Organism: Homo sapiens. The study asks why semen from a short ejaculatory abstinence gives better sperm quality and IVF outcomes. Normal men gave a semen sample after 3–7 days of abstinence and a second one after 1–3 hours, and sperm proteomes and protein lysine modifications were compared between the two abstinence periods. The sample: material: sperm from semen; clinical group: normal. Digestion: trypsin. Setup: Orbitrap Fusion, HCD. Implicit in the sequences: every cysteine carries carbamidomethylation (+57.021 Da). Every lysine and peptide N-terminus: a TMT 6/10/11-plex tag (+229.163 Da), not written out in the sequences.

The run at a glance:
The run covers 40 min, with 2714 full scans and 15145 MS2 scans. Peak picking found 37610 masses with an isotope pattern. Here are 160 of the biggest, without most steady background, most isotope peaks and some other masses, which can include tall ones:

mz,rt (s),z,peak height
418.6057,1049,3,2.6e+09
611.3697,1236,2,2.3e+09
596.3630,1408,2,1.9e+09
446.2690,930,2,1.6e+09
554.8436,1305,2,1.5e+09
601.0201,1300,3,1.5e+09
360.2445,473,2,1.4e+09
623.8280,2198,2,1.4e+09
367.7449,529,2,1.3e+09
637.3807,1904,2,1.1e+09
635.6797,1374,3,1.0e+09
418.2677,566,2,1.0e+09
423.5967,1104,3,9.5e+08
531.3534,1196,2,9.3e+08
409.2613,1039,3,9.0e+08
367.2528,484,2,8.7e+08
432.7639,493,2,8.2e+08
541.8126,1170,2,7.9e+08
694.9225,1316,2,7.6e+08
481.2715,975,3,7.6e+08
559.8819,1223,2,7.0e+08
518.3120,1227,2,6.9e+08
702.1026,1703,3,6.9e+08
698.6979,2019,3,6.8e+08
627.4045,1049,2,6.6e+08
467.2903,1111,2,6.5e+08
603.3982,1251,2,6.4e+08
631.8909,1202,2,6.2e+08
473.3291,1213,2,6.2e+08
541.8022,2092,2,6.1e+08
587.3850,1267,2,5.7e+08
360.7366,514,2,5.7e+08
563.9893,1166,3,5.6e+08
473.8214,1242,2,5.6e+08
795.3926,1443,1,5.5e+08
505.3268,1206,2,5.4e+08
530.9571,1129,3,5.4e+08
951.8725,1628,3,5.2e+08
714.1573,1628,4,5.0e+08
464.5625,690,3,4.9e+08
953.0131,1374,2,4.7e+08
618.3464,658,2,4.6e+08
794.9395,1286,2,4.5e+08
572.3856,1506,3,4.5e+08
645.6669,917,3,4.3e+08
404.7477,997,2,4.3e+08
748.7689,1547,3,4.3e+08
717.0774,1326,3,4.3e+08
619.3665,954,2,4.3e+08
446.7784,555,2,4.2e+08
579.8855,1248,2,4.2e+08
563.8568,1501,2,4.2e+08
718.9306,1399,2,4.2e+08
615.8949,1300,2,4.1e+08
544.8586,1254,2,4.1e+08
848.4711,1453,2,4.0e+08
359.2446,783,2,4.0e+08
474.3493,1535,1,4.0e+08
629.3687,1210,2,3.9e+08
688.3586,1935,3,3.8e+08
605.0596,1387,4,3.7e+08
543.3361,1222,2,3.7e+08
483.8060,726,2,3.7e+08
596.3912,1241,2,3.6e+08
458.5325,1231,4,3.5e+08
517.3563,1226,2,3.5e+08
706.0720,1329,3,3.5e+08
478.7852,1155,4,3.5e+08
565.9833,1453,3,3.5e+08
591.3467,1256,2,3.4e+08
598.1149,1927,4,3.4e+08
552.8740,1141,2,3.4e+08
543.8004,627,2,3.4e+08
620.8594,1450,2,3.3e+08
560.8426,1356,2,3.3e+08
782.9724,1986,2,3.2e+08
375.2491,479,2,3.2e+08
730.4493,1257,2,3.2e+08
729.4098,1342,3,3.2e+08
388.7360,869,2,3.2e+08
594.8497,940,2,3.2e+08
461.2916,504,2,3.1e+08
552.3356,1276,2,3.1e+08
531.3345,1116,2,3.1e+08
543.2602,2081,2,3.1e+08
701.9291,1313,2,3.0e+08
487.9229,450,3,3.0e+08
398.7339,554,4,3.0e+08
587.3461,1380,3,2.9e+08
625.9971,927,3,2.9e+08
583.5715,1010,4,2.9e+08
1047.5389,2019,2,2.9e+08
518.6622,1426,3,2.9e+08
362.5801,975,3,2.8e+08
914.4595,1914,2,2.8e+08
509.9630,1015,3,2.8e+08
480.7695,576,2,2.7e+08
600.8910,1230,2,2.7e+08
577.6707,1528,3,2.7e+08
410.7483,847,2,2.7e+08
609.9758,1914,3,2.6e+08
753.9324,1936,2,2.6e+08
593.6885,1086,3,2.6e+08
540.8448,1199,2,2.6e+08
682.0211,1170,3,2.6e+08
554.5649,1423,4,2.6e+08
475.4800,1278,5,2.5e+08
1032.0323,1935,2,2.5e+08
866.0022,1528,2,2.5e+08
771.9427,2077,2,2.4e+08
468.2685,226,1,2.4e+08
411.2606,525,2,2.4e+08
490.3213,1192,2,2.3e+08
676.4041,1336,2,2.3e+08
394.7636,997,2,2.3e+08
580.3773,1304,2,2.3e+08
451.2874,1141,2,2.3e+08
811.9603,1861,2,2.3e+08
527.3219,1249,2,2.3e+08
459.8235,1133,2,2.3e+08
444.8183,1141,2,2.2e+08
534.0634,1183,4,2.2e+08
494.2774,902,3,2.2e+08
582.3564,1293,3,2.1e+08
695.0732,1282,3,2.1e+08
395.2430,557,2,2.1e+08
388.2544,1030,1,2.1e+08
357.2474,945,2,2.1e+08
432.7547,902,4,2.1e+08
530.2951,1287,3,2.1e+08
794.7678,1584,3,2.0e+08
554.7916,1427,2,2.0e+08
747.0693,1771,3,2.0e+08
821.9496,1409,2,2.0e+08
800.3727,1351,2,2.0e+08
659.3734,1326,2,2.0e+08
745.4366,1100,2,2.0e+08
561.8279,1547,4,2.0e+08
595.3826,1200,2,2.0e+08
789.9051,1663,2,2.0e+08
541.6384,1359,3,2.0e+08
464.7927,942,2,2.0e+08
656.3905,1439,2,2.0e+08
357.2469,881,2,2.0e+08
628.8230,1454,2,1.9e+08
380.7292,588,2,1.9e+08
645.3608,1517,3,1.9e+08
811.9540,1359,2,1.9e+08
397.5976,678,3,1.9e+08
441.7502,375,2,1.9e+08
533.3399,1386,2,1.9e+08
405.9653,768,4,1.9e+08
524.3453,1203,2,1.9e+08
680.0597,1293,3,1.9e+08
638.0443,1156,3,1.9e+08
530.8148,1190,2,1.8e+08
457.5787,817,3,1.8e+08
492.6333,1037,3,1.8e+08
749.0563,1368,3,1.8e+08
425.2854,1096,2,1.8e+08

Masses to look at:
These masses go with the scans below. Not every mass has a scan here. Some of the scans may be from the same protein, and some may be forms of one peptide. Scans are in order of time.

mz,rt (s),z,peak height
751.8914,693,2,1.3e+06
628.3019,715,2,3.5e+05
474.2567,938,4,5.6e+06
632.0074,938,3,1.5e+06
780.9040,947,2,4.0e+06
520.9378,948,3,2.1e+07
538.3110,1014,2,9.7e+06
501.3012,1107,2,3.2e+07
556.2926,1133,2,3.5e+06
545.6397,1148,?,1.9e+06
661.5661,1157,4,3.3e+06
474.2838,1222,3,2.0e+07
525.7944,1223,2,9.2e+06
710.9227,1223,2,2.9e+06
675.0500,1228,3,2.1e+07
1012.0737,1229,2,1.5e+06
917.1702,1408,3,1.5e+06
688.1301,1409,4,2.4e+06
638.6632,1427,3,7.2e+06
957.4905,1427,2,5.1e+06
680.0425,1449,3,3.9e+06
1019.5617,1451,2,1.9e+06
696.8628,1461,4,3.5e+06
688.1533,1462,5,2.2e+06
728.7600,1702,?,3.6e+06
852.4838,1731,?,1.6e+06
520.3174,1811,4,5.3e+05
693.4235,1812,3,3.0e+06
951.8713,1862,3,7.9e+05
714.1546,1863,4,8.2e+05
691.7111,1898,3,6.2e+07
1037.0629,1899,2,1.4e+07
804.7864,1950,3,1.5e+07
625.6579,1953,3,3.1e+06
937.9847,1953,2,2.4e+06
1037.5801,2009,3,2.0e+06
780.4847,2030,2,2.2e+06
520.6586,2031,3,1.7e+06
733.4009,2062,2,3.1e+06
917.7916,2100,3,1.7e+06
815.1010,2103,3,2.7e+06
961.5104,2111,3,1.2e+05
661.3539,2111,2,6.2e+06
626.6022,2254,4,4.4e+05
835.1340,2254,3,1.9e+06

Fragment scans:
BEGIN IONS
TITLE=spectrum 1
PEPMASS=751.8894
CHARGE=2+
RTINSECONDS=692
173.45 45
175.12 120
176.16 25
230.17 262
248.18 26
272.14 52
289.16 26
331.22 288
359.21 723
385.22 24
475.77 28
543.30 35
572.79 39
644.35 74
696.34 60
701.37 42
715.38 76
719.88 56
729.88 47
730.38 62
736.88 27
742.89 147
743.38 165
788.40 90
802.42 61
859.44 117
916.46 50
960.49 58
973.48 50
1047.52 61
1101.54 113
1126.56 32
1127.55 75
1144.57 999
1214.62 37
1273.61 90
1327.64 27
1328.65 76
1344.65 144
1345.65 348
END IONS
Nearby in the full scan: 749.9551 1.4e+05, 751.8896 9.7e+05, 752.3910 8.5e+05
Peptide call: EPSTASGGGQLNR (0.99)
Source protein: RAB11-binding protein RELCH (RELCH, Q9P260)
Peak assignments: 175.12: y1 | 289.16: y2 | 701.37: y7 | 788.40: y8 | 960.49: y10 | 1047.52: y11 | 1144.57: y12 | 572.79: y12++ | 359.21: b1 | 543.30: b3 | 644.35: b4 | 715.38: b5 | 802.42: b6 | 859.44: b7 | 916.46: b8 | 973.48: b9 | 1101.54: b10 | 1214.62: b11 | 272.14: y2-NH3 | 385.22: y3-NH3 | 1126.56: y12-H2O | 1127.55: y12-NH3 | 331.22: a1 | 742.89: precursor-H2O++ | 743.38: precursor-NH3++ | 230.17: cleaved tag

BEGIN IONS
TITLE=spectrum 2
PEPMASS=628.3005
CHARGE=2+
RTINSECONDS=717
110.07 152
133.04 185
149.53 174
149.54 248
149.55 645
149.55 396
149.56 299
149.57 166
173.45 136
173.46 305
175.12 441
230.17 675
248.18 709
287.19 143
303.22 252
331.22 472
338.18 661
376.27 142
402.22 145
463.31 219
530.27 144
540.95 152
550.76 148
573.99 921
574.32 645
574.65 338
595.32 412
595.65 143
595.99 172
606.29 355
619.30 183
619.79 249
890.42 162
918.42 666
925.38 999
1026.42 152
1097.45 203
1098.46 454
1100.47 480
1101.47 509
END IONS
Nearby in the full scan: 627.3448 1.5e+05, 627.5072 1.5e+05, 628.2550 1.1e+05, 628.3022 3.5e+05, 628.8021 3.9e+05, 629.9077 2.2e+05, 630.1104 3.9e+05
Peptide call: TPNCSQ(+0.98)YR (0.25); alternatively TPN(+0.98)CSQYR (0.15)
Same sequence; the site is what is uncertain.
Source protein: Serine protease inhibitor Kazal-type 2 (SPINK2, P20155), if the peptide is right
Peak assignments for the leading candidate: 175.12: y1 | 338.18: y2 | 925.38: y7 | 331.22: b1 | 918.42: b6 | 303.22: a1 | 890.42: a6 | 619.30: precursor-H2O++ | 619.79: precursor-NH3++ | 133.04: immonium C(cam) | 230.17: cleaved tag

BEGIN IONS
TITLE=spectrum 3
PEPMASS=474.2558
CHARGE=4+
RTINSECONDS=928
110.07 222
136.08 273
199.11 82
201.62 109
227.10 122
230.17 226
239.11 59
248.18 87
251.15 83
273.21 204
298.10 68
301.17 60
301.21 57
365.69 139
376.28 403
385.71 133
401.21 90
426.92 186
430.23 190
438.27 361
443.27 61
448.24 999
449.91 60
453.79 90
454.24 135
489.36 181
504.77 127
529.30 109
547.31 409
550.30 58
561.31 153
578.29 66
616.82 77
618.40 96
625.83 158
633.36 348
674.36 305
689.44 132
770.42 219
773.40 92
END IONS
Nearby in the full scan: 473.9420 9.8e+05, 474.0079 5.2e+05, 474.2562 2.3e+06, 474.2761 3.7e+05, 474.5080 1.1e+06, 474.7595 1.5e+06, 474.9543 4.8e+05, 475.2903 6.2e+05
Peptide call: W(+31.99)VPEITHHCPK (0.90)
Source protein: Cell division control protein 42 homolog (CDC42, P60953)
Peak assignments: 376.28: y1 | 633.36: y3 | 770.42: y4 | 385.71: y4++ | 454.24: y5++ | 504.77: y6++ | 561.31: y7++ | 625.83: y8++ | 674.36: y9++ | 449.91: y9+++ | 448.24: b1 | 547.31: b2 | 773.40: b4 | 616.82: y8-H2O++ | 529.30: b2-H2O | 199.11: PE-CO internal | 227.10: PE internal | 239.11: TH internal | 298.10: HC internal | 578.29: PEITH internal | 110.07: immonium H | 230.17: cleaved tag

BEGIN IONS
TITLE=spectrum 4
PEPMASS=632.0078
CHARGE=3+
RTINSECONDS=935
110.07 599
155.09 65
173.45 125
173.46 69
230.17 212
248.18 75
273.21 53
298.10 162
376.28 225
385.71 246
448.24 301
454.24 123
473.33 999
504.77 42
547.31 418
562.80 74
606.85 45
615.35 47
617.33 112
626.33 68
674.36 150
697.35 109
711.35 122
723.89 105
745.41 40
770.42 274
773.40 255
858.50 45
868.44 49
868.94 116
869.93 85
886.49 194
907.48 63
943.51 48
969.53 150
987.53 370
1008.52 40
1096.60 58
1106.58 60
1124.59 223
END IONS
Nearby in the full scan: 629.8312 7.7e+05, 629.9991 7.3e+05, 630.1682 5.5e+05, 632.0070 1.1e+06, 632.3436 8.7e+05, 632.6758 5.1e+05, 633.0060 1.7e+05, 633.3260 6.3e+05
Same neutral mass as scan 3, in a different charge state and at about the same time. Recurring here: scan 3's b2, b4, y1, y4, y4++, y5++, y6++ and y9++.
Peptide call: W(+31.99)VPEITHHCPK (0.90)
Source protein: Cell division control protein 42 homolog (CDC42, P60953)
Peak assignments: 376.28: y1 | 473.33: y2 | 770.42: y4 | 385.71: y4++ | 907.48: y5 | 454.24: y5++ | 1008.52: y6 | 504.77: y6++ | 674.36: y9++ | 723.89: y10++ | 448.24: b1 | 547.31: b2 | 773.40: b4 | 886.49: b5 | 987.53: b6 | 1124.59: b7 | 562.80: b7++ | 711.35: b9++ | 615.35: y3-H2O | 969.53: b6-H2O | 1106.58: b7-H2O | 745.41: a4 | 858.50: a5 | 1096.60: a7 | 626.33: precursor-NH3+++ | 298.10: HC internal | 110.07: immonium H | 230.17: cleaved tag

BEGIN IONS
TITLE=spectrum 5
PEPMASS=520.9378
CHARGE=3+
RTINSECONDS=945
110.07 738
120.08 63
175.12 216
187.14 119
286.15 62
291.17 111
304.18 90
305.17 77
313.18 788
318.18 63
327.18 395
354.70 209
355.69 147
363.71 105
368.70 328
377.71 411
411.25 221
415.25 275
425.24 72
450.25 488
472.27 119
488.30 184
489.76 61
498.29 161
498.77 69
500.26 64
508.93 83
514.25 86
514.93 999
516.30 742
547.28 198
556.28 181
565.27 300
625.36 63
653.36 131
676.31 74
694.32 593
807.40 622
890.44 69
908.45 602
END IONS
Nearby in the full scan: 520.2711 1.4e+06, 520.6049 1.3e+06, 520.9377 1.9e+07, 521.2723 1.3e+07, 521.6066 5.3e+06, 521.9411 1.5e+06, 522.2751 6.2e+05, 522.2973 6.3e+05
Peptide call: GQTHTLEDFQR (0.99)
Source protein: 3-hydroxyacyl-CoA dehydrogenase type-2 (HSD17B10, Q99714)
Peak assignments: 175.12: y1 | 450.25: y3 | 565.27: y4 | 694.32: y5 | 807.40: y6 | 908.45: y7 | 415.25: b2 | 516.30: b3 | 653.36: b4 | 327.18: b4++ | 377.71: b5++ | 498.77: b7++ | 556.28: b8++ | 286.15: y2-NH3 | 676.31: y5-H2O | 890.44: y7-H2O | 514.25: y8-H2O++ | 498.29: b3-H2O | 318.18: b4-H2O++ | 368.70: b5-H2O++ | 425.24: b6-H2O++ | 489.76: b7-H2O++ | 547.28: b8-H2O++ | 488.30: a3 | 625.36: a4 | 514.93: precursor-H2O+++ | 110.07: immonium H | 120.08: immonium F

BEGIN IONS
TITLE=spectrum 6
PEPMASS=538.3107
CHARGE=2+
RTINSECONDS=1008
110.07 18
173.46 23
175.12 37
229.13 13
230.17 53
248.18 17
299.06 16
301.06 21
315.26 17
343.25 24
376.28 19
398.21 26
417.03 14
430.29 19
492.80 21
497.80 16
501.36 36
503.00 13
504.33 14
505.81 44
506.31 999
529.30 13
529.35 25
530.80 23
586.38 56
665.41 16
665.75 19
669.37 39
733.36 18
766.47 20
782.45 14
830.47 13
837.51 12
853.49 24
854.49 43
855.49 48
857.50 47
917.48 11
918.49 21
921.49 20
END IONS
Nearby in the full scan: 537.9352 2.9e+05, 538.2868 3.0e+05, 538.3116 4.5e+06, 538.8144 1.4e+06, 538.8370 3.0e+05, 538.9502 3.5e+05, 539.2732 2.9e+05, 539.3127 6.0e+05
Peptide call: LSVGPM(+15.99)AR (0.90)
Source protein: Fatty-acid amide hydrolase 1 (FAAH, O00519)
Peak assignments: 175.12: y1 | 733.36: y7 | 343.25: b1 | 430.29: b2 | 529.35: b3 | 586.38: b4 | 830.47: b6 | 229.13: y2-NH3 | 669.37: y7-CH4SO | 766.47: b6-CH4SO | 837.51: b7-CH4SO | 315.26: a1 | 501.36: a3 | 506.31: precursor-CH4SO++ | 529.30: precursor-H2O++ | 230.17: cleaved tag

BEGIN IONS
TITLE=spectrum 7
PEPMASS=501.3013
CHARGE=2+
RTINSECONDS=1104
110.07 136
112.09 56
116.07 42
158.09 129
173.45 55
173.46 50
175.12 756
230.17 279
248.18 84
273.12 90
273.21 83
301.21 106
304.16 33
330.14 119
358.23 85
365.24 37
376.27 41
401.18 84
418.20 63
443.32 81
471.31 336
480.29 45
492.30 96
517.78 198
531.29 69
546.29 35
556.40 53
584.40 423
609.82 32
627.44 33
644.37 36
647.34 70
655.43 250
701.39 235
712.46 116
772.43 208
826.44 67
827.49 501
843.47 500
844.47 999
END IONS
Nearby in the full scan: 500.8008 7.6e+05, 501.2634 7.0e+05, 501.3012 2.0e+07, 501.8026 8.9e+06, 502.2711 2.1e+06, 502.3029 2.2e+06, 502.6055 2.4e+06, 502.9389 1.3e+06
Peptide call: AGLLAGDR (0.99)
Source protein: Na(+)/H(+) exchange regulatory cofactor NHE-RF1 (NHERF1, O14745)
Peak assignments: 175.12: y1 | 418.20: y4 | 531.29: y5 | 644.37: y6 | 701.39: y7 | 301.21: b1 | 358.23: b2 | 471.31: b3 | 584.40: b4 | 655.43: b5 | 712.46: b6 | 827.49: b7 | 158.09: y1-NH3 | 273.12: y2-NH3 | 330.14: y3-NH3 | 401.18: y4-NH3 | 273.21: a1 | 443.32: a3 | 556.40: a4 | 627.44: a5 | 492.30: precursor-H2O++ | 112.09: immonium R-NH3 | 230.17: cleaved tag

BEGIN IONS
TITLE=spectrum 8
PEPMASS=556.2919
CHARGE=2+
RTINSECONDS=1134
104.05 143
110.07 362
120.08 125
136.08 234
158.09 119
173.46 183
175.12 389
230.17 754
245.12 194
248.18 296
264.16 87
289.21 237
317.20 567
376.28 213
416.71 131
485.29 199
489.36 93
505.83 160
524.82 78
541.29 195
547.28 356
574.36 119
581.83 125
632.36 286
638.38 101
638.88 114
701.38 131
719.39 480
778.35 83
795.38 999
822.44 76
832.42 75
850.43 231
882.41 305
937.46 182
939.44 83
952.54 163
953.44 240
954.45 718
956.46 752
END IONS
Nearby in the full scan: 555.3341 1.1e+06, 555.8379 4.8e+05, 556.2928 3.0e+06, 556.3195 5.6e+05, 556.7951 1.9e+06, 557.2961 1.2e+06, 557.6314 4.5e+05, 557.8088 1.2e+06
Peptide call: SPAFSMSR (0.99)
Source protein: Isoform 4 of Protein STPG3 (STPG3, Q8N7X2-4) (or a close relative)
Peak assignments: 175.12: y1 | 795.38: y7 | 317.20: b1 | 485.29: b3 | 632.36: b4 | 719.39: b5 | 850.43: b6 | 937.46: b7 | 158.09: y1-NH3 | 245.12: y2-NH3 | 778.35: y7-NH3 | 701.38: b5-H2O | 832.42: b6-H2O | 289.21: a1 | 822.44: a6 | 547.28: precursor-H2O++ | 104.05: immonium M | 120.08: immonium F | 230.17: cleaved tag

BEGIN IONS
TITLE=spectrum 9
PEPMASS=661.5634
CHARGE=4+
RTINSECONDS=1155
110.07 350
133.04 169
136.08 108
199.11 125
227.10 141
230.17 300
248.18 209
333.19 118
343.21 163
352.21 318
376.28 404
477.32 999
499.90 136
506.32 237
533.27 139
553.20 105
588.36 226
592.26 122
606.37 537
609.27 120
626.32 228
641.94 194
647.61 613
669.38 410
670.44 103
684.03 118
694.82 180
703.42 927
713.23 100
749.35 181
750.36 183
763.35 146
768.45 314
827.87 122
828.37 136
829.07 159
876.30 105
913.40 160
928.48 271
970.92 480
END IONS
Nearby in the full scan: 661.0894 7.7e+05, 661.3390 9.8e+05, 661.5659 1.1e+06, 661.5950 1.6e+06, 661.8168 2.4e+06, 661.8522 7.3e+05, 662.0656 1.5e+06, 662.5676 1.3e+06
Peptide call: YLYVCHYCHEGNDPETK (0.99)
Source protein: Cysteine-rich secretory protein 1 (CRISP1, P54107)
Peak assignments: 376.28: y1 | 477.32: y2 | 606.37: y3 | 703.42: y4 | 352.21: y4++ | 506.32: b2 | 669.38: b3 | 768.45: b4 | 928.48: b5 | 533.27: b6++ | 694.82: b8++ | 763.35: b9++ | 827.87: b10++ | 913.40: b12++ | 609.27: b12+++ | 970.92: b13++ | 647.61: b13+++ | 588.36: y3-H2O | 343.21: y4-H2O++ | 199.11: PE-CO internal | 227.10: PE internal | 110.07: immonium H | 133.04: immonium C(cam) | 136.08: immonium Y | 230.17: cleaved tag | 828.37: b10++ 13C

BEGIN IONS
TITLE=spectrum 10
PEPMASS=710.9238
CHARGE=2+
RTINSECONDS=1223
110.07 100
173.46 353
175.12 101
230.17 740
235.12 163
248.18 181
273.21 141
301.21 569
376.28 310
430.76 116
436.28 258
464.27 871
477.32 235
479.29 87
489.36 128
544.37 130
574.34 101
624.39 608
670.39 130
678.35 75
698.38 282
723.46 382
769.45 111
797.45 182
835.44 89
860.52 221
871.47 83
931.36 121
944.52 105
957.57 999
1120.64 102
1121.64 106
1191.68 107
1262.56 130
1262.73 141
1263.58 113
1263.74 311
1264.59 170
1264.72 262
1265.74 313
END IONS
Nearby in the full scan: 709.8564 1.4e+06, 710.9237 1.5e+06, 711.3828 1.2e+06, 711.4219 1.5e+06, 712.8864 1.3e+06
Peptide call: AYPHVFTK (0.99)
Source protein: Cytochrome b-c1 complex subunit 8 (UQCRQ, O14949)
Peak assignments: 376.28: y1 | 477.32: y2 | 624.39: y3 | 723.46: y4 | 860.52: y5 | 430.76: y5++ | 957.57: y6 | 479.29: y6++ | 1120.64: y7 | 301.21: b1 | 464.27: b2 | 698.38: b4 | 797.45: b5 | 944.52: b6 | 273.21: a1 | 436.28: a2 | 670.39: a4 | 769.45: a5 | 235.12: PH internal | 110.07: immonium H | 230.17: cleaved tag | 1121.64: y7 13C

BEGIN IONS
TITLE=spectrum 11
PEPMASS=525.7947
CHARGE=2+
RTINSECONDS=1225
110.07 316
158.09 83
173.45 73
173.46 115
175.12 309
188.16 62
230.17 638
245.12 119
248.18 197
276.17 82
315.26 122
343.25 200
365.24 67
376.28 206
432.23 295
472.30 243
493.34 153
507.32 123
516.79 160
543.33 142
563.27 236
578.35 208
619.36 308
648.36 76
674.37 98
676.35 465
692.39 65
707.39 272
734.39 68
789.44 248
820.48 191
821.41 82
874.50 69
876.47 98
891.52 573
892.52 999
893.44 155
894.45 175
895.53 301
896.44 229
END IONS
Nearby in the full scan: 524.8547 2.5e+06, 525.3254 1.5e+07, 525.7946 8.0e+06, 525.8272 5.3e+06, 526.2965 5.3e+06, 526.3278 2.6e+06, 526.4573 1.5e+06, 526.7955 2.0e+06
Peptide call: SDMLLSR (0.99)
Source protein: Protein NipSnap homolog 2 (NIPSNAP2, O75323)
Peak assignments: 175.12: y1 | 619.36: y5 | 734.39: y6 | 432.23: b2 | 563.27: b3 | 676.35: b4 | 789.44: b5 | 876.47: b6 | 158.09: y1-NH3 | 245.12: y2-NH3 | 648.36: a4 | 516.79: precursor-H2O++ | 230.17: cleaved tag

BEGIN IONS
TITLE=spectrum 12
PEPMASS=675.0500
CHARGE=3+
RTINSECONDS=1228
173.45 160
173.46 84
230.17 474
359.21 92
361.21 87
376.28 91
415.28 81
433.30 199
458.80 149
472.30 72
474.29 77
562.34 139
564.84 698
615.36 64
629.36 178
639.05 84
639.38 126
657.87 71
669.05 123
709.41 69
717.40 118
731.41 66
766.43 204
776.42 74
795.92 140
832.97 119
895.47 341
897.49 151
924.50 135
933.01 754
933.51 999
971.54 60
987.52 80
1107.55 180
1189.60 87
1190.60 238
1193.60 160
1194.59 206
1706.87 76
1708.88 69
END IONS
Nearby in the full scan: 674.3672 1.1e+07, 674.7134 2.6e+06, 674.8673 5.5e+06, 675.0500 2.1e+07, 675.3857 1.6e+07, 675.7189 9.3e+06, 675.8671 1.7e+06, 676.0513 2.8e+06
Peptide call: ELKSPDEGFEGK (0.99)
Source protein: Glutamate carboxypeptidase 2 (FOLH1, Q04609) (or a close relative)
Peak assignments: 376.28: y1 | 433.30: y2 | 562.34: y3 | 709.41: y4 | 766.43: y5 | 895.47: y6 | 1107.55: y8 | 1194.59: y9 | 776.42: y10++ | 832.97: y11++ | 359.21: b1 | 472.30: b2 | 415.28: b3++ | 458.80: b4++ | 564.84: b6++ | 629.36: b7++ | 657.87: b8++ | 731.41: b9++ | 795.92: b10++ | 669.05: precursor-H2O+++ | 230.17: cleaved tag

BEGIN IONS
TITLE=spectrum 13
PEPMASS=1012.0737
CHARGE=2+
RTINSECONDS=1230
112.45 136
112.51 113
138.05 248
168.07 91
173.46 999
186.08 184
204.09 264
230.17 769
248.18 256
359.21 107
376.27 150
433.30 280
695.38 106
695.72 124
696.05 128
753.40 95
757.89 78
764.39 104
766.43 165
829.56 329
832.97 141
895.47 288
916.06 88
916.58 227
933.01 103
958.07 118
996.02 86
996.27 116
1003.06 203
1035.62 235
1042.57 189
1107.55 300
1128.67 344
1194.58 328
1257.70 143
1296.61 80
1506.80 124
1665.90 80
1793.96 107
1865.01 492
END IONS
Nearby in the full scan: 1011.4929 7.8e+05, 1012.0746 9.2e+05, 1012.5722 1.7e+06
The same neutral mass as scan 12, in a different charge state and at about the same time. The peaks in common include that scan's b1, y1, y2, y5, y6, y8, y9 and y11++.
Peptide call: ELKSPDEGFEGK (0.99)
Source protein: Glutamate carboxypeptidase 2 (FOLH1, Q04609) (or a close relative)
Peak assignments: 376.27: y1 | 433.30: y2 | 766.43: y5 | 895.47: y6 | 1107.55: y8 | 1194.58: y9 | 832.97: y11++ | 359.21: b1 | 829.56: b3 | 916.58: b4 | 1128.67: b6 | 1257.70: b7 | 1003.06: precursor-H2O++ | 230.17: cleaved tag

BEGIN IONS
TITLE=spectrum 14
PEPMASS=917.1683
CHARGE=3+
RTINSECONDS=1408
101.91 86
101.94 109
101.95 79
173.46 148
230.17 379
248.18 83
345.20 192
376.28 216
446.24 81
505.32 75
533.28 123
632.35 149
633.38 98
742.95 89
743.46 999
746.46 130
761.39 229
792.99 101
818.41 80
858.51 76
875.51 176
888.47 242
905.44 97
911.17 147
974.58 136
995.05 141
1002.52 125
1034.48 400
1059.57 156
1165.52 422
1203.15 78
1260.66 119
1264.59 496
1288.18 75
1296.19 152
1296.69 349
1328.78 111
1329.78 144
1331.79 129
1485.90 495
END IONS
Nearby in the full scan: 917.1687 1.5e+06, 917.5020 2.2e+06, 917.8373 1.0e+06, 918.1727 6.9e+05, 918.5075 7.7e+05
Peptide call: DTSVEGSEMVPGKVELQEK (0.99)
Source protein: Regulator of chromosome condensation (RCC1, P18754)
Peak assignments: 376.28: y1 | 505.32: y2 | 633.38: y3 | 746.46: y4 | 875.51: y5 | 974.58: y6 | 1485.90: y9 | 743.46: y9++ | 792.99: y10++ | 858.51: y11++ | 995.05: y14++ | 1059.57: y15++ | 1203.15: y18++ | 345.20: b1 | 446.24: b2 | 533.28: b3 | 632.35: b4 | 761.39: b5 | 818.41: b6 | 905.44: b7 | 1034.48: b8 | 1165.52: b9 | 1264.59: b10 | 888.47: b13++ | 1002.52: b15++ | 911.17: precursor-H2O+++ | 230.17: cleaved tag

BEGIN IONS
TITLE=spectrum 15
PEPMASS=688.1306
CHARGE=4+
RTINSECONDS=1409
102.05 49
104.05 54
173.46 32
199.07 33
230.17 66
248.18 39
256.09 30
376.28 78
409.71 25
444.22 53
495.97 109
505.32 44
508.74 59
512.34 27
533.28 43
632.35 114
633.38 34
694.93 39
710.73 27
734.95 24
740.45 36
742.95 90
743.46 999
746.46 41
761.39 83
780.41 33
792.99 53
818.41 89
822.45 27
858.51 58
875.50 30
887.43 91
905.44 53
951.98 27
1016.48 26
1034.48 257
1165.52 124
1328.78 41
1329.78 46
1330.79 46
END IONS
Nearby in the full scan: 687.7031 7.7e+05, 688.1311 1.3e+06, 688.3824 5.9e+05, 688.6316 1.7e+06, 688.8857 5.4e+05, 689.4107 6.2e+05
Same neutral mass as scan 14, in a different charge state and at about the same time. Recurring here: scan 14's y1, y2, y3, y4, y5, y9++, y10++ and y11++.
Peptide call: DTSVEGSEMVPGKVELQEK (0.99)
Source protein: Regulator of chromosome condensation (RCC1, P18754)
Peak assignments: 376.28: y1 | 505.32: y2 | 633.38: y3 | 746.46: y4 | 875.50: y5 | 694.93: y8++ | 743.46: y9++ | 495.97: y9+++ | 792.99: y10++ | 858.51: y11++ | 533.28: b3 | 632.35: b4 | 761.39: b5 | 818.41: b6 | 905.44: b7 | 1034.48: b8 | 1165.52: b9 | 734.95: y9-NH3++ | 887.43: b7-H2O | 1016.48: b8-H2O | 512.34: PGK internal | 740.45: PGKVE internal | 102.05: immonium E | 104.05: immonium M | 230.17: cleaved tag

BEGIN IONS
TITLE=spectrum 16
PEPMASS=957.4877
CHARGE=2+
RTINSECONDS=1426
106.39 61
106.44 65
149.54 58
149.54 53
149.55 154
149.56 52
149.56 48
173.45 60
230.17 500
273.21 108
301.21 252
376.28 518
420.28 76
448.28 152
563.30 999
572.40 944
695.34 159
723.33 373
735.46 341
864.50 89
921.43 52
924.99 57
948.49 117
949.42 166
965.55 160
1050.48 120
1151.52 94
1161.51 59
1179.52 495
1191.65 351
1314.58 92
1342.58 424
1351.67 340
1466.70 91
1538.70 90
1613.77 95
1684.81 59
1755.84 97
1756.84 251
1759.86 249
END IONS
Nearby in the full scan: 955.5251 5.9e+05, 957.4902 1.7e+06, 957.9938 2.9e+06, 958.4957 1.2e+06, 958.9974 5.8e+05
Peptide call: AFDCPETEYPVK (0.99)
Source protein: Nardilysin (NRDC, O43847)
Peak assignments: 376.28: y1 | 572.40: y3 | 735.46: y4 | 864.50: y5 | 965.55: y6 | 1191.65: y8 | 1351.67: y9 | 1466.70: y10 | 1613.77: y11 | 301.21: b1 | 448.28: b2 | 563.30: b3 | 723.33: b4 | 949.42: b6 | 1050.48: b7 | 1179.52: b8 | 1342.58: b9 | 1538.70: b11 | 1161.51: b8-H2O | 273.21: a1 | 420.28: a2 | 695.34: a4 | 1151.52: a8 | 1314.58: a9 | 948.49: precursor-H2O++ | 230.17: cleaved tag

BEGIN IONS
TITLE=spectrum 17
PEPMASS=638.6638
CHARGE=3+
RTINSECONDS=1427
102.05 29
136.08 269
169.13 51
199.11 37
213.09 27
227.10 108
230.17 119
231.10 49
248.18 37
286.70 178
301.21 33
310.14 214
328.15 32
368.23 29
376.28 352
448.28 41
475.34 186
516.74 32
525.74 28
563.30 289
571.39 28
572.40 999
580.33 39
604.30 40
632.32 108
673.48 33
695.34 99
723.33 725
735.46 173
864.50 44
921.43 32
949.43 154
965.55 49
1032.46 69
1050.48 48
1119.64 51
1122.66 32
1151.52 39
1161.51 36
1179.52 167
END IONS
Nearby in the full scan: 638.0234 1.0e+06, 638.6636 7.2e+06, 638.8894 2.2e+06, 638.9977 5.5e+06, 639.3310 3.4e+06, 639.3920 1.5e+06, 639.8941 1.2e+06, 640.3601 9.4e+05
The same neutral mass as scan 16, at another charge and at about the same time. Shared peaks include that scan's b6, b7, b8, y1, y3, y4, y5 and y6.
Peptide call: AFDCPETEYPVK (0.99)
Source protein: Nardilysin (NRDC, O43847)
Peak assignments: 376.28: y1 | 475.34: y2 | 572.40: y3 | 286.70: y3++ | 735.46: y4 | 368.23: y4++ | 864.50: y5 | 965.55: y6 | 301.21: b1 | 448.28: b2 | 563.30: b3 | 723.33: b4 | 949.43: b6 | 1050.48: b7 | 1179.52: b8 | 1032.46: b7-H2O | 1161.51: b8-H2O | 695.34: a4 | 921.43: a6 | 1151.52: a8 | 199.11: PE-CO internal | 213.09: ET-H2O internal | 227.10: PE internal | 231.10: ET internal | 310.14: PET-H2O internal | 328.15: PET internal | 102.05: immonium E | 136.08: immonium Y | 230.17: cleaved tag

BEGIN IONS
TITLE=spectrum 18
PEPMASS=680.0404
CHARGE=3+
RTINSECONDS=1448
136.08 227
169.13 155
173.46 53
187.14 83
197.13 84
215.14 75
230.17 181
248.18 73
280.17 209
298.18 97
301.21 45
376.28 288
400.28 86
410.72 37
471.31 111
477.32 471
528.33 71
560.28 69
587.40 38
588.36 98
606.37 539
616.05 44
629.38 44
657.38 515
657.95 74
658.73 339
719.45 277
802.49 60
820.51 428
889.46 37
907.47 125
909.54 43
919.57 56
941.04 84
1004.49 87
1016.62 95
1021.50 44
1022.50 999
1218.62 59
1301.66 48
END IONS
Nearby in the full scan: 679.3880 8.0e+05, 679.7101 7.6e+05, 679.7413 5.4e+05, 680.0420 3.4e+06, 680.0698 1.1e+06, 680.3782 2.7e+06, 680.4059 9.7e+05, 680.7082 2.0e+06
Peptide call: AVAGEYSDPVTLETK (0.99)
Source protein: FSD1-like protein (FSD1L, Q9BXM9)
Peak assignments: 376.28: y1 | 477.32: y2 | 606.37: y3 | 719.45: y4 | 820.51: y5 | 919.57: y6 | 1016.62: y7 | 301.21: b1 | 400.28: b2 | 471.31: b3 | 528.33: b4 | 657.38: b5 | 907.47: b7 | 1022.50: b8 | 1218.62: b10 | 588.36: y3-H2O | 802.49: y5-H2O | 889.46: b7-H2O | 1004.49: b8-H2O | 1301.66: b11-H2O | 629.38: a5 | 169.13: PV-CO internal | 187.14: TL-CO internal | 197.13: PV internal | 215.14: TL internal | 280.17: PVT-H2O internal | 298.18: PVT internal | 136.08: immonium Y | 230.17: cleaved tag

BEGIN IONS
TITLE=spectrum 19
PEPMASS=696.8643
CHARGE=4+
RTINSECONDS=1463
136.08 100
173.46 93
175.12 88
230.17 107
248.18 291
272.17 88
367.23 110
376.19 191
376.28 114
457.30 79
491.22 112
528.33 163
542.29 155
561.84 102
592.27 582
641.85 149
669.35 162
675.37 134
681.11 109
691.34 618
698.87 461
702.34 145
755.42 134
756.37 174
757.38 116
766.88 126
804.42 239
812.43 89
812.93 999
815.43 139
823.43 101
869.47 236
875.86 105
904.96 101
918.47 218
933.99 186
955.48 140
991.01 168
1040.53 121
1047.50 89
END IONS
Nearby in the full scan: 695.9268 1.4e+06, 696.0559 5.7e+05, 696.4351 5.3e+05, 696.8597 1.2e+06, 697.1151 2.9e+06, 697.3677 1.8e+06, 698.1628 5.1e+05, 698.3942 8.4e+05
Peptide call: QMVSEQDHSKGHSTQMARLR (0.50)
Source protein: Oxysterol-binding protein-related protein 6 (OSBPL6, Q9BZF3), if the peptide is right
Peak assignments: 175.12: y1 | 869.47: y13++ | 991.01: y15++ | 675.37: b4 | 804.42: b5 | 1047.50: b7 | 955.48: b13++ | 757.38: b16+++ | 918.47: y14-NH3++ | 230.17: cleaved tag

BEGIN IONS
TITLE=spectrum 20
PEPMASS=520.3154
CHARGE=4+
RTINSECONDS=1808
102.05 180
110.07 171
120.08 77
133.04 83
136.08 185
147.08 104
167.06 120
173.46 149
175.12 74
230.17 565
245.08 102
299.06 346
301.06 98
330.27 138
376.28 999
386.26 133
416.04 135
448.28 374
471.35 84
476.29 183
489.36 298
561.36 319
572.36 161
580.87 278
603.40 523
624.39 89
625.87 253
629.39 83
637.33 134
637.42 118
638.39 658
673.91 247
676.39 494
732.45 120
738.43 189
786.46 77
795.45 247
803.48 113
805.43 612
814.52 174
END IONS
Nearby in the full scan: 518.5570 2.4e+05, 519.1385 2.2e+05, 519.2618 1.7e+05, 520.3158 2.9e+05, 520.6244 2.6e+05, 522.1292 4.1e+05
Peptide call: AFLDELKAENIK (0.99)
Source protein: Glutamate carboxypeptidase 2 (FOLH1, Q04609)
Peak assignments: 376.28: y1 | 489.36: y2 | 603.40: y3 | 732.45: y4 | 803.48: y5 | 580.87: y6++ | 637.42: y7++ | 448.28: b2 | 561.36: b3 | 676.39: b4 | 805.43: b5 | 638.39: b7++ | 673.91: b8++ | 738.43: b9++ | 795.45: b10++ | 471.35: y2-H2O | 786.46: y5-NH3 | 572.36: y6-NH3++ | 629.39: b7-H2O++ | 245.08: DE internal | 102.05: immonium E | 120.08: immonium F | 230.17: cleaved tag

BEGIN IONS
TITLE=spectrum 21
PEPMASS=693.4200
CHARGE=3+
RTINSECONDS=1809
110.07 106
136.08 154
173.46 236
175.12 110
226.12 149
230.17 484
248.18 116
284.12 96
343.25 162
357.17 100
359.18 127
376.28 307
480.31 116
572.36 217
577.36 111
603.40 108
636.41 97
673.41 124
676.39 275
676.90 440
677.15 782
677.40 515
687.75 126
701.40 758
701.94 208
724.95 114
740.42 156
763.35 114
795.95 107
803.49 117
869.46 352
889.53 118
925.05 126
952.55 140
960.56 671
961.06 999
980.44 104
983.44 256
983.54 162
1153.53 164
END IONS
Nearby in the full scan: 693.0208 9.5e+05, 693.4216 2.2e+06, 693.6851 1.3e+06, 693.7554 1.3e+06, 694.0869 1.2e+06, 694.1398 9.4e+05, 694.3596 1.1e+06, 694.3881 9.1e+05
Same neutral mass as scan 20, in a different charge state and at about the same time. The peaks in common include that scan's b4, y1, y3 and y5.
Peptide call: AFLDELKAENIK (0.90)
Source protein: Glutamate carboxypeptidase 2 (FOLH1, Q04609)
Peak assignments: 376.28: y1 | 603.40: y3 | 803.49: y5 | 701.94: y8++ | 889.53: y11++ | 676.39: b4 | 572.36: y6-NH3++ | 687.75: precursor-NH3+++ | 230.17: cleaved tag

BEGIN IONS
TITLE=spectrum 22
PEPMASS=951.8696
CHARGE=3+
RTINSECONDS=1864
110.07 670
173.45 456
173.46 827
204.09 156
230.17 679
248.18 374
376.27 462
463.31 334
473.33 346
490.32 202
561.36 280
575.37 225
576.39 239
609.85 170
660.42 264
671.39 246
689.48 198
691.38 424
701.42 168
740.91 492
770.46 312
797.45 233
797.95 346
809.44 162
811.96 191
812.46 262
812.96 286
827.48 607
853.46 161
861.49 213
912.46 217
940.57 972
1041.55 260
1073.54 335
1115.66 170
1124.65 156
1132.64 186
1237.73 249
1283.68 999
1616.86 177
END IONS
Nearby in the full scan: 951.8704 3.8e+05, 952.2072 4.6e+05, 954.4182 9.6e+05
Peptide call: GIAEAVGLPSIPVHPIGYYDAQK (0.99)
Source protein: Glutamate carboxypeptidase 2 (FOLH1, Q04609)
Peak assignments: 376.27: y1 | 575.37: y3 | 853.46: y5 | 1073.54: y7 | 1283.68: y9 | 1616.86: y12 | 671.39: b5 | 770.46: b6 | 827.48: b7 | 940.57: b8 | 1124.65: b10 | 1237.73: b11 | 110.07: immonium H | 230.17: cleaved tag

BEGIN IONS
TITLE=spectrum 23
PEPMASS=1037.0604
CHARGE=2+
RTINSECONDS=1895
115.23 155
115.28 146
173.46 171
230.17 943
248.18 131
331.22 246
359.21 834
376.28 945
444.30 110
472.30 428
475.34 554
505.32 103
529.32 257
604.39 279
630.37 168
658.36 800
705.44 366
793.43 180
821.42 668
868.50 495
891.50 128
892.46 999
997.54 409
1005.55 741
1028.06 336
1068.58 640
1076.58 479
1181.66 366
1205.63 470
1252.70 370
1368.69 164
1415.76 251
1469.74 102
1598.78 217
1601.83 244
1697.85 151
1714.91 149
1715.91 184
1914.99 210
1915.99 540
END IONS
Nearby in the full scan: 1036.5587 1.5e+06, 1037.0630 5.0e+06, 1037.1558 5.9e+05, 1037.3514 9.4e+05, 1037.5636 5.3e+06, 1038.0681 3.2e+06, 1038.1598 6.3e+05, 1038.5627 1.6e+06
Peptide call: ELGEYALAEYTEVK (0.99)
Source protein: Retinaldehyde dehydrogenase 3 (ALDH1A3, P47895)
Peak assignments: 376.28: y1 | 475.34: y2 | 604.39: y3 | 705.44: y4 | 868.50: y5 | 997.54: y6 | 1068.58: y7 | 1181.66: y8 | 1252.70: y9 | 1415.76: y10 | 1601.83: y12 | 1714.91: y13 | 359.21: b1 | 472.30: b2 | 529.32: b3 | 658.36: b4 | 821.42: b5 | 892.46: b6 | 1005.55: b7 | 1076.58: b8 | 1205.63: b9 | 1368.69: b10 | 1469.74: b11 | 1598.78: b12 | 1697.85: b13 | 331.22: a1 | 444.30: a2 | 630.37: a4 | 793.43: a5 | 1028.06: precursor-H2O++ | 230.17: cleaved tag | 1715.91: y13 13C

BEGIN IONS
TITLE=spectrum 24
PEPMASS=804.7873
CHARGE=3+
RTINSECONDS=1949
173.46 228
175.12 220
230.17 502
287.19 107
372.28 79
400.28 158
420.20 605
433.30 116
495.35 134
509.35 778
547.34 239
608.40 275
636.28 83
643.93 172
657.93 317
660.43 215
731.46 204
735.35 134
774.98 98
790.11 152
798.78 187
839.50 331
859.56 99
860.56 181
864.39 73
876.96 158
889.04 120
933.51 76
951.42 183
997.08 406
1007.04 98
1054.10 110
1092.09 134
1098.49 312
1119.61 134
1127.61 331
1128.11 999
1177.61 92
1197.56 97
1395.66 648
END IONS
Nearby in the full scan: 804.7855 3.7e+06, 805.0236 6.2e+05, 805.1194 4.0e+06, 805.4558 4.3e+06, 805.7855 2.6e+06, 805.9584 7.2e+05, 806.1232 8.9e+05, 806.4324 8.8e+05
Peptide call: GLFIKPTVFSEVTDNMR (0.99)
Source protein: Retinaldehyde dehydrogenase 3 (ALDH1A3, P47895)
Peak assignments: 175.12: y1 | 420.20: y3 | 636.28: y5 | 735.35: y6 | 864.39: y7 | 951.42: y8 | 1098.49: y9 | 1197.56: y10 | 1395.66: y12 | 876.96: y13++ | 933.51: y14++ | 1007.04: y15++ | 287.19: b1 | 400.28: b2 | 547.34: b3 | 660.43: b4 | 509.35: b5++ | 608.40: b7++ | 657.93: b8++ | 731.46: b9++ | 774.98: b10++ | 839.50: b11++ | 889.04: b12++ | 997.08: b14++ | 1054.10: b15++ | 1119.61: b16++ | 372.28: a2 | 798.78: precursor-H2O+++ | 230.17: cleaved tag

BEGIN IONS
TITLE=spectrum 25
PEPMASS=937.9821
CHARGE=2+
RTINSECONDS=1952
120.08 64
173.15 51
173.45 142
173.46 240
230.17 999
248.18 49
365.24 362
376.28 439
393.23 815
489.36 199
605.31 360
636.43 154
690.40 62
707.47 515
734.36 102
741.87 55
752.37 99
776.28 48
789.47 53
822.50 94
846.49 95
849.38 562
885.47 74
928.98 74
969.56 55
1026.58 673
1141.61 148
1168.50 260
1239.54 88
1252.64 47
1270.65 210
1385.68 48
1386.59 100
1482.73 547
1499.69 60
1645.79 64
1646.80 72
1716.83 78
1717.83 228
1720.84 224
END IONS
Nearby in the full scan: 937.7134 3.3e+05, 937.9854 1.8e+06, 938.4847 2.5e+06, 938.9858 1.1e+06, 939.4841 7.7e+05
Peptide call: YPDEN(+0.98)GFDAFLK (0.99)
Source protein: Nardilysin (NRDC, O43847)
Peak assignments: 376.28: y1 | 489.36: y2 | 636.43: y3 | 707.47: y4 | 822.50: y5 | 969.56: y6 | 1026.58: y7 | 1141.61: y8 | 1270.65: y9 | 1385.68: y10 | 1482.73: y11 | 741.87: y11++ | 393.23: b1 | 605.31: b3 | 734.36: b4 | 849.38: b5 | 1168.50: b8 | 1239.54: b9 | 1499.69: b11 | 1252.64: y9-H2O | 365.24: a1 | 928.98: precursor-H2O++ | 120.08: immonium F | 230.17: cleaved tag

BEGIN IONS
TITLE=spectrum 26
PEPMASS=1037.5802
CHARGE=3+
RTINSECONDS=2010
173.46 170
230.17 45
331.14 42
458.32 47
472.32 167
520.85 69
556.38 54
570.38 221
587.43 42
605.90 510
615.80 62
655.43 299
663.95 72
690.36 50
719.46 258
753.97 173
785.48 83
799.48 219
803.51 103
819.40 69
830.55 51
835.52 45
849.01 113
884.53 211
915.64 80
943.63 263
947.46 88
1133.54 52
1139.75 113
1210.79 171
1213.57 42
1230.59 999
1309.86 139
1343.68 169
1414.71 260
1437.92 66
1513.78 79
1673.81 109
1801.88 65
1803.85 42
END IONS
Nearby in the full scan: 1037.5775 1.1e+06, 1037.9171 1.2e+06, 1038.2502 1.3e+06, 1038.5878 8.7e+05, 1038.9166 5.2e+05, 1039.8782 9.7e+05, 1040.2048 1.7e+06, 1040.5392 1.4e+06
Peptide call: KSVGLPVAVQCVALPWQEELCLR (0.99)
Source protein: Fatty-acid amide hydrolase 1 (FAAH, O00519)
Peak assignments: 690.36: y5 | 819.40: y6 | 947.46: y7 | 1133.54: y8 | 1230.59: y9 | 615.80: y9++ | 1343.68: y10 | 1414.71: y11 | 1513.78: y12 | 1673.81: y13 | 1801.88: y14 | 587.43: b1 | 830.55: b4 | 943.63: b5 | 472.32: b5++ | 520.85: b6++ | 1139.75: b7 | 570.38: b7++ | 1210.79: b8 | 605.90: b8++ | 1309.86: b9 | 655.43: b9++ | 1437.92: b10 | 719.46: b10++ | 799.48: b11++ | 849.01: b12++ | 884.53: b13++ | 1213.57: y9-NH3 | 915.64: a5 | 331.14: CVA internal | 230.17: cleaved tag

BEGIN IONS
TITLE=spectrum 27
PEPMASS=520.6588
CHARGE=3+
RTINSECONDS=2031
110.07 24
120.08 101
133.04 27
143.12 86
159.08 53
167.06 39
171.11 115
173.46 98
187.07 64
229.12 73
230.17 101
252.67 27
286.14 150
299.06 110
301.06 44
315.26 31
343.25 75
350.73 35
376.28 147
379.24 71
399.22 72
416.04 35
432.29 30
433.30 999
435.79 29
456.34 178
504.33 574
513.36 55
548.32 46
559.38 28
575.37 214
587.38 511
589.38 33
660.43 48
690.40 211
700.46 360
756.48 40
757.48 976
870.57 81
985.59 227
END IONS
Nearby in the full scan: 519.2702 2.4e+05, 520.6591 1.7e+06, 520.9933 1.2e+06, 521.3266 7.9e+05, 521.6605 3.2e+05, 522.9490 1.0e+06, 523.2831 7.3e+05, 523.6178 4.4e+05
Peptide call: ILMLGLDAAGK (0.99)
Source protein: ADP-ribosylation factor 6 (ARF6, P62330)
Peak assignments: 376.28: y1 | 433.30: y2 | 504.33: y3 | 252.67: y3++ | 575.37: y4 | 690.40: y5 | 343.25: b1 | 456.34: b2 | 587.38: b3 | 700.46: b4 | 757.48: b5 | 870.57: b6 | 985.59: b7 | 315.26: a1 | 559.38: a3 | 143.12: LG-CO internal | 159.08: DA-CO internal | 171.11: LG internal | 187.07: DA internal | 229.12: LD internal | 286.14: GLD internal | 399.22: LGLD internal | 230.17: cleaved tag

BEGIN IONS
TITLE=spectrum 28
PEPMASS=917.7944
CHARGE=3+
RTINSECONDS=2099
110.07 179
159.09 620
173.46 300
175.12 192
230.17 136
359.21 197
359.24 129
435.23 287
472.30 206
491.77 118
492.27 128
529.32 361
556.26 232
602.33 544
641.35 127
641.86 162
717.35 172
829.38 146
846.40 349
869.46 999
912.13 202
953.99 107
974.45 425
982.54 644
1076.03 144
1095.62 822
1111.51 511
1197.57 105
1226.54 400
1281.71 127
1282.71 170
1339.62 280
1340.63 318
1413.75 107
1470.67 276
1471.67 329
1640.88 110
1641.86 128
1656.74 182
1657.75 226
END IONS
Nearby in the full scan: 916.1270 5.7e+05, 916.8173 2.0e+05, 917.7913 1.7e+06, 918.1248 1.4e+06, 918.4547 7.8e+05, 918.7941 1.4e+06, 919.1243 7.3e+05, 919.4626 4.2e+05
Peptide call: ELGPQDLLWMLDHQEDGGEALR (0.99)
Source protein: L-fucose kinase (FCSK, Q8N0W3)
Peak assignments: 175.12: y1 | 359.24: y3 | 602.33: y6 | 717.35: y7 | 846.40: y8 | 974.45: y9 | 1111.51: y10 | 556.26: y10++ | 1226.54: y11 | 1339.62: y12 | 1470.67: y13 | 1656.74: y14 | 359.21: b1 | 472.30: b2 | 529.32: b3 | 869.46: b6 | 982.54: b7 | 1095.62: b8 | 1281.71: b9 | 110.07: immonium H | 159.09: immonium W | 230.17: cleaved tag | 1282.71: b9 13C | 1340.63: y12 13C | 1471.67: y13 13C | 1657.75: y14 13C

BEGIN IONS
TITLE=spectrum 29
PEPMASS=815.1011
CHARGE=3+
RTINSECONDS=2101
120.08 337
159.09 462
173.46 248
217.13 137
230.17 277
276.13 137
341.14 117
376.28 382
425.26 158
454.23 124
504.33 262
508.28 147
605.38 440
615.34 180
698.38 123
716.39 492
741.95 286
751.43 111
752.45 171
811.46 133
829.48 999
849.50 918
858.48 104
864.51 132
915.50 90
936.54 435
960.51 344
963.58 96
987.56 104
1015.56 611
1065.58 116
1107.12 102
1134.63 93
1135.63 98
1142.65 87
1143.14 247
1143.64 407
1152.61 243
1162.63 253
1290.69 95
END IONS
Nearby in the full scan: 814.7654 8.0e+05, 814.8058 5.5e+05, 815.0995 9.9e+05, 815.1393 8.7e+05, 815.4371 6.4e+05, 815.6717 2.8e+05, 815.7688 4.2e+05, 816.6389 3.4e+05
Peptide call: AWQTLWFQSESPFTQK picked at isotope +1 (0.99)
Source protein: Isoform 4 of Protein STPG3 (STPG3, Q8N7X2-4) (or a close relative)
Peak assignments: 376.28: y1 | 504.33: y2 | 605.38: y3 | 752.45: y4 | 849.50: y5 | 425.26: y5++ | 936.54: y6 | 1065.58: y7 | 1152.61: y8 | 615.34: b3 | 716.39: b4 | 829.48: b5 | 1015.56: b6 | 1162.63: b7 | 1290.69: b8 | 698.38: b4-H2O | 811.46: b5-H2O | 987.56: a6 | 1134.63: a7 | 276.13: FQ internal | 120.08: immonium F | 159.09: immonium W | 230.17: cleaved tag | 1135.63: a7 13C

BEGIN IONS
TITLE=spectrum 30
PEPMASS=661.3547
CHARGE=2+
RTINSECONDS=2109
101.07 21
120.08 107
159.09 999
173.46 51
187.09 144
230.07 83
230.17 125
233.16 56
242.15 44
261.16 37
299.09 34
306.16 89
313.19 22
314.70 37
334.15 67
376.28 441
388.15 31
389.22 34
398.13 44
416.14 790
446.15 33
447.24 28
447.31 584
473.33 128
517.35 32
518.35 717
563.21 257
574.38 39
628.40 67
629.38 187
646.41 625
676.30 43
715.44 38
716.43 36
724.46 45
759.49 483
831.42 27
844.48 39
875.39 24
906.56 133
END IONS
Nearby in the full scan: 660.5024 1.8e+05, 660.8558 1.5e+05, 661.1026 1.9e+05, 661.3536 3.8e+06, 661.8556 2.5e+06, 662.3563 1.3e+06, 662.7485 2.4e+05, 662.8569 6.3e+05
Peptide call: not identified

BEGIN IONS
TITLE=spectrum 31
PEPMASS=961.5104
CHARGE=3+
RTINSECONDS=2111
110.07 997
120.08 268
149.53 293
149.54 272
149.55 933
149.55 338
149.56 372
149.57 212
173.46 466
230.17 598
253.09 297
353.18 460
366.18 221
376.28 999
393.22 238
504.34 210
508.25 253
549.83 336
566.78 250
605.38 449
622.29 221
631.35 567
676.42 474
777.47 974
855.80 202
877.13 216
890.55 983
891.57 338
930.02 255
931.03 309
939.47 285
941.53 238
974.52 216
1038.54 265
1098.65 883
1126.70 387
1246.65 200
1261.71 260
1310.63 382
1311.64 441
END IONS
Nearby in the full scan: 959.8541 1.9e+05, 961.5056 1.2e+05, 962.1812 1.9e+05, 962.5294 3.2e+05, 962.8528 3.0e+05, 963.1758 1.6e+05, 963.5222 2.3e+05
Peptide call: none found

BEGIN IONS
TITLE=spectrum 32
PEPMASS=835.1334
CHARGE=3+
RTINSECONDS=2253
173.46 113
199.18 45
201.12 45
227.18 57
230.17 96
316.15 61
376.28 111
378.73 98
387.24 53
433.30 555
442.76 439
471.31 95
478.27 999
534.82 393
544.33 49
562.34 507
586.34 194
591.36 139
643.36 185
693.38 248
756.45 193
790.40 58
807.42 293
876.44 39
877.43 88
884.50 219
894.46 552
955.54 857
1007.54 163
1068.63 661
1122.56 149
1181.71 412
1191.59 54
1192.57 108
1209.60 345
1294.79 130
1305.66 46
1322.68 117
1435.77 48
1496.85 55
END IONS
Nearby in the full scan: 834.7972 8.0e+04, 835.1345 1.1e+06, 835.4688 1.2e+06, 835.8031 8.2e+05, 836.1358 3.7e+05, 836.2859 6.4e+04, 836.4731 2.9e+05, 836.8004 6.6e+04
Peptide call: LQN(+0.98)GLQALLISDLSNMEGK (0.99)
Source protein: Nardilysin (NRDC, O43847)
Peak assignments: 376.28: y1 | 433.30: y2 | 562.34: y3 | 693.38: y4 | 807.42: y5 | 894.46: y6 | 1007.54: y7 | 1122.56: y8 | 1209.60: y9 | 1322.68: y10 | 1435.77: y11 | 471.31: b2 | 586.34: b3 | 643.36: b4 | 756.45: b5 | 884.50: b6 | 955.54: b7 | 1068.63: b8 | 1181.71: b9 | 1294.79: b10 | 1496.85: b12 | 544.33: y3-H2O | 790.40: y5-NH3 | 876.44: y6-H2O | 877.43: y6-NH3 | 1191.59: y9-H2O | 1192.57: y9-NH3 | 1305.66: y10-NH3 | 199.18: LL-CO internal | 201.12: IS internal | 227.18: LL internal | 316.15: ISD internal | 230.17: cleaved tag

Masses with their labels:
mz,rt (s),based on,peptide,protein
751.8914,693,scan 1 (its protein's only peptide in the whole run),EPSTASGGGQLNR,RELCH (rests on one peptide)
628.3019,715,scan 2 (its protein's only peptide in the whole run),TPNCSQ(+0.98)YR (only a guess),"SPINK2, if the peptide is right (rests on one peptide)"
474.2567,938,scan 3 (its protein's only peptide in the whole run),W(+31.99)VPEITHHCPK,CDC42 (rests on one peptide)
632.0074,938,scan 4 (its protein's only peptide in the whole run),W(+31.99)VPEITHHCPK,CDC42 (rests on one peptide)
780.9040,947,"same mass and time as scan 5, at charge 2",GQTHTLEDFQR,HSD17B10
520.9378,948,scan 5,GQTHTLEDFQR,HSD17B10
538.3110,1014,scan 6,LSVGPM(+15.99)AR,FAAH
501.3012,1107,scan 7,AGLLAGDR,NHERF1
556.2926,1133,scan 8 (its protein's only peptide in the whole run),SPAFSMSR,STPG3 (or a close relative) (rests on one peptide)
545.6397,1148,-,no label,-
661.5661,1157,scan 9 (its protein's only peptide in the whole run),YLYVCHYCHEGNDPETK,CRISP1 (rests on one peptide)
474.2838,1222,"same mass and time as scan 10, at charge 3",AYPHVFTK,UQCRQ
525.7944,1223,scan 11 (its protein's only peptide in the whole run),SDMLLSR,NIPSNAP2 (rests on one peptide)
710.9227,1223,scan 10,AYPHVFTK,UQCRQ
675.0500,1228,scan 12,ELKSPDEGFEGK,FOLH1 (or a close relative)
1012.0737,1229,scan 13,ELKSPDEGFEGK,FOLH1 (or a close relative)
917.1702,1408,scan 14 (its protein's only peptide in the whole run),DTSVEGSEMVPGKVELQEK,RCC1 (rests on one peptide)
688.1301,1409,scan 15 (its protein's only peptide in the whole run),DTSVEGSEMVPGKVELQEK,RCC1 (rests on one peptide)
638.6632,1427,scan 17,AFDCPETEYPVK,NRDC
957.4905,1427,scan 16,AFDCPETEYPVK,NRDC
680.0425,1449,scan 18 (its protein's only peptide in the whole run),AVAGEYSDPVTLETK,FSD1L (rests on one peptide)
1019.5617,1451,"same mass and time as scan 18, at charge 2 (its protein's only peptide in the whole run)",AVAGEYSDPVTLETK,FSD1L (rests on one peptide)
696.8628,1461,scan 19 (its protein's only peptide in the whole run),QMVSEQDHSKGHSTQMARLR (uncertain),"OSBPL6, if the peptide is right (rests on one peptide)"
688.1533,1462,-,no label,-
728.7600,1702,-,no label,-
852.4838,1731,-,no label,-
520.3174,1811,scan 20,AFLDELKAENIK,FOLH1
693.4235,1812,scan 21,AFLDELKAENIK,FOLH1
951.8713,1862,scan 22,GIAEAVGLPSIPVHPIGYYDAQK,FOLH1
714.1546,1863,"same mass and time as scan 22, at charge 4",GIAEAVGLPSIPVHPIGYYDAQK,FOLH1
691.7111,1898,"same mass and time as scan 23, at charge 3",ELGEYALAEYTEVK,ALDH1A3
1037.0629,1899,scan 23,ELGEYALAEYTEVK,ALDH1A3
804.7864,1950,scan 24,GLFIKPTVFSEVTDNMR,ALDH1A3
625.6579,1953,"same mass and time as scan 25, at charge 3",YPDEN(+0.98)GFDAFLK,NRDC
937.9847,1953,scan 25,YPDEN(+0.98)GFDAFLK,NRDC
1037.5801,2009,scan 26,KSVGLPVAVQCVALPWQEELCLR,FAAH
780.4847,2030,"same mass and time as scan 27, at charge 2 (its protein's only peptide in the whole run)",ILMLGLDAAGK,ARF6 (rests on one peptide)
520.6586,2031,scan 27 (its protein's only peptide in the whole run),ILMLGLDAAGK,ARF6 (rests on one peptide)
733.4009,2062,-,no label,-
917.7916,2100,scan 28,ELGPQDLLWMLDHQEDGGEALR,FCSK
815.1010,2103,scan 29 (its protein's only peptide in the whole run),AWQTLWFQSESPFTQK picked at isotope +1,STPG3 (or a close relative) (rests on one peptide)
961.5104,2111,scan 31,no label,-
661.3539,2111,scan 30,no label,-
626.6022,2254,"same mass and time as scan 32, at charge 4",LQN(+0.98)GLQALLISDLSNMEGK,NRDC
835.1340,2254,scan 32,LQN(+0.98)GLQALLISDLSNMEGK,NRDC

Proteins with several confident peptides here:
- Scans 6 and 26: 2 peptides of Fatty-acid amide hydrolase 1 (FAAH, O00519). These scans cover residues 278-285 and 541-563 of its 579 residues.
- Scans 8 and 29: 2 peptides of Isoform 4 of Protein STPG3 (STPG3, Q8N7X2-4). These scans cover residues 141-156 and 248-255 of its 308 residues. Each could also come from a close relative.
- Scans 12, 13, 20, 21 and 22: 3 peptides of Glutamate carboxypeptidase 2 (FOLH1, Q04609). These scans cover residues 60-71, 282-304 and 480-491 of its 750 residues. 1 of the peptides could also come from a close relative.
- Scans 16, 17, 25 and 32: 3 peptides of Nardilysin (NRDC, O43847). These scans cover residues 118-136, 246-257 and 671-682 of its 1151 residues.
- Scans 23 and 24: 2 peptides of Retinaldehyde dehydrogenase 3 (ALDH1A3, P47895). These scans cover residues 390-406 and 488-501 of its 512 residues.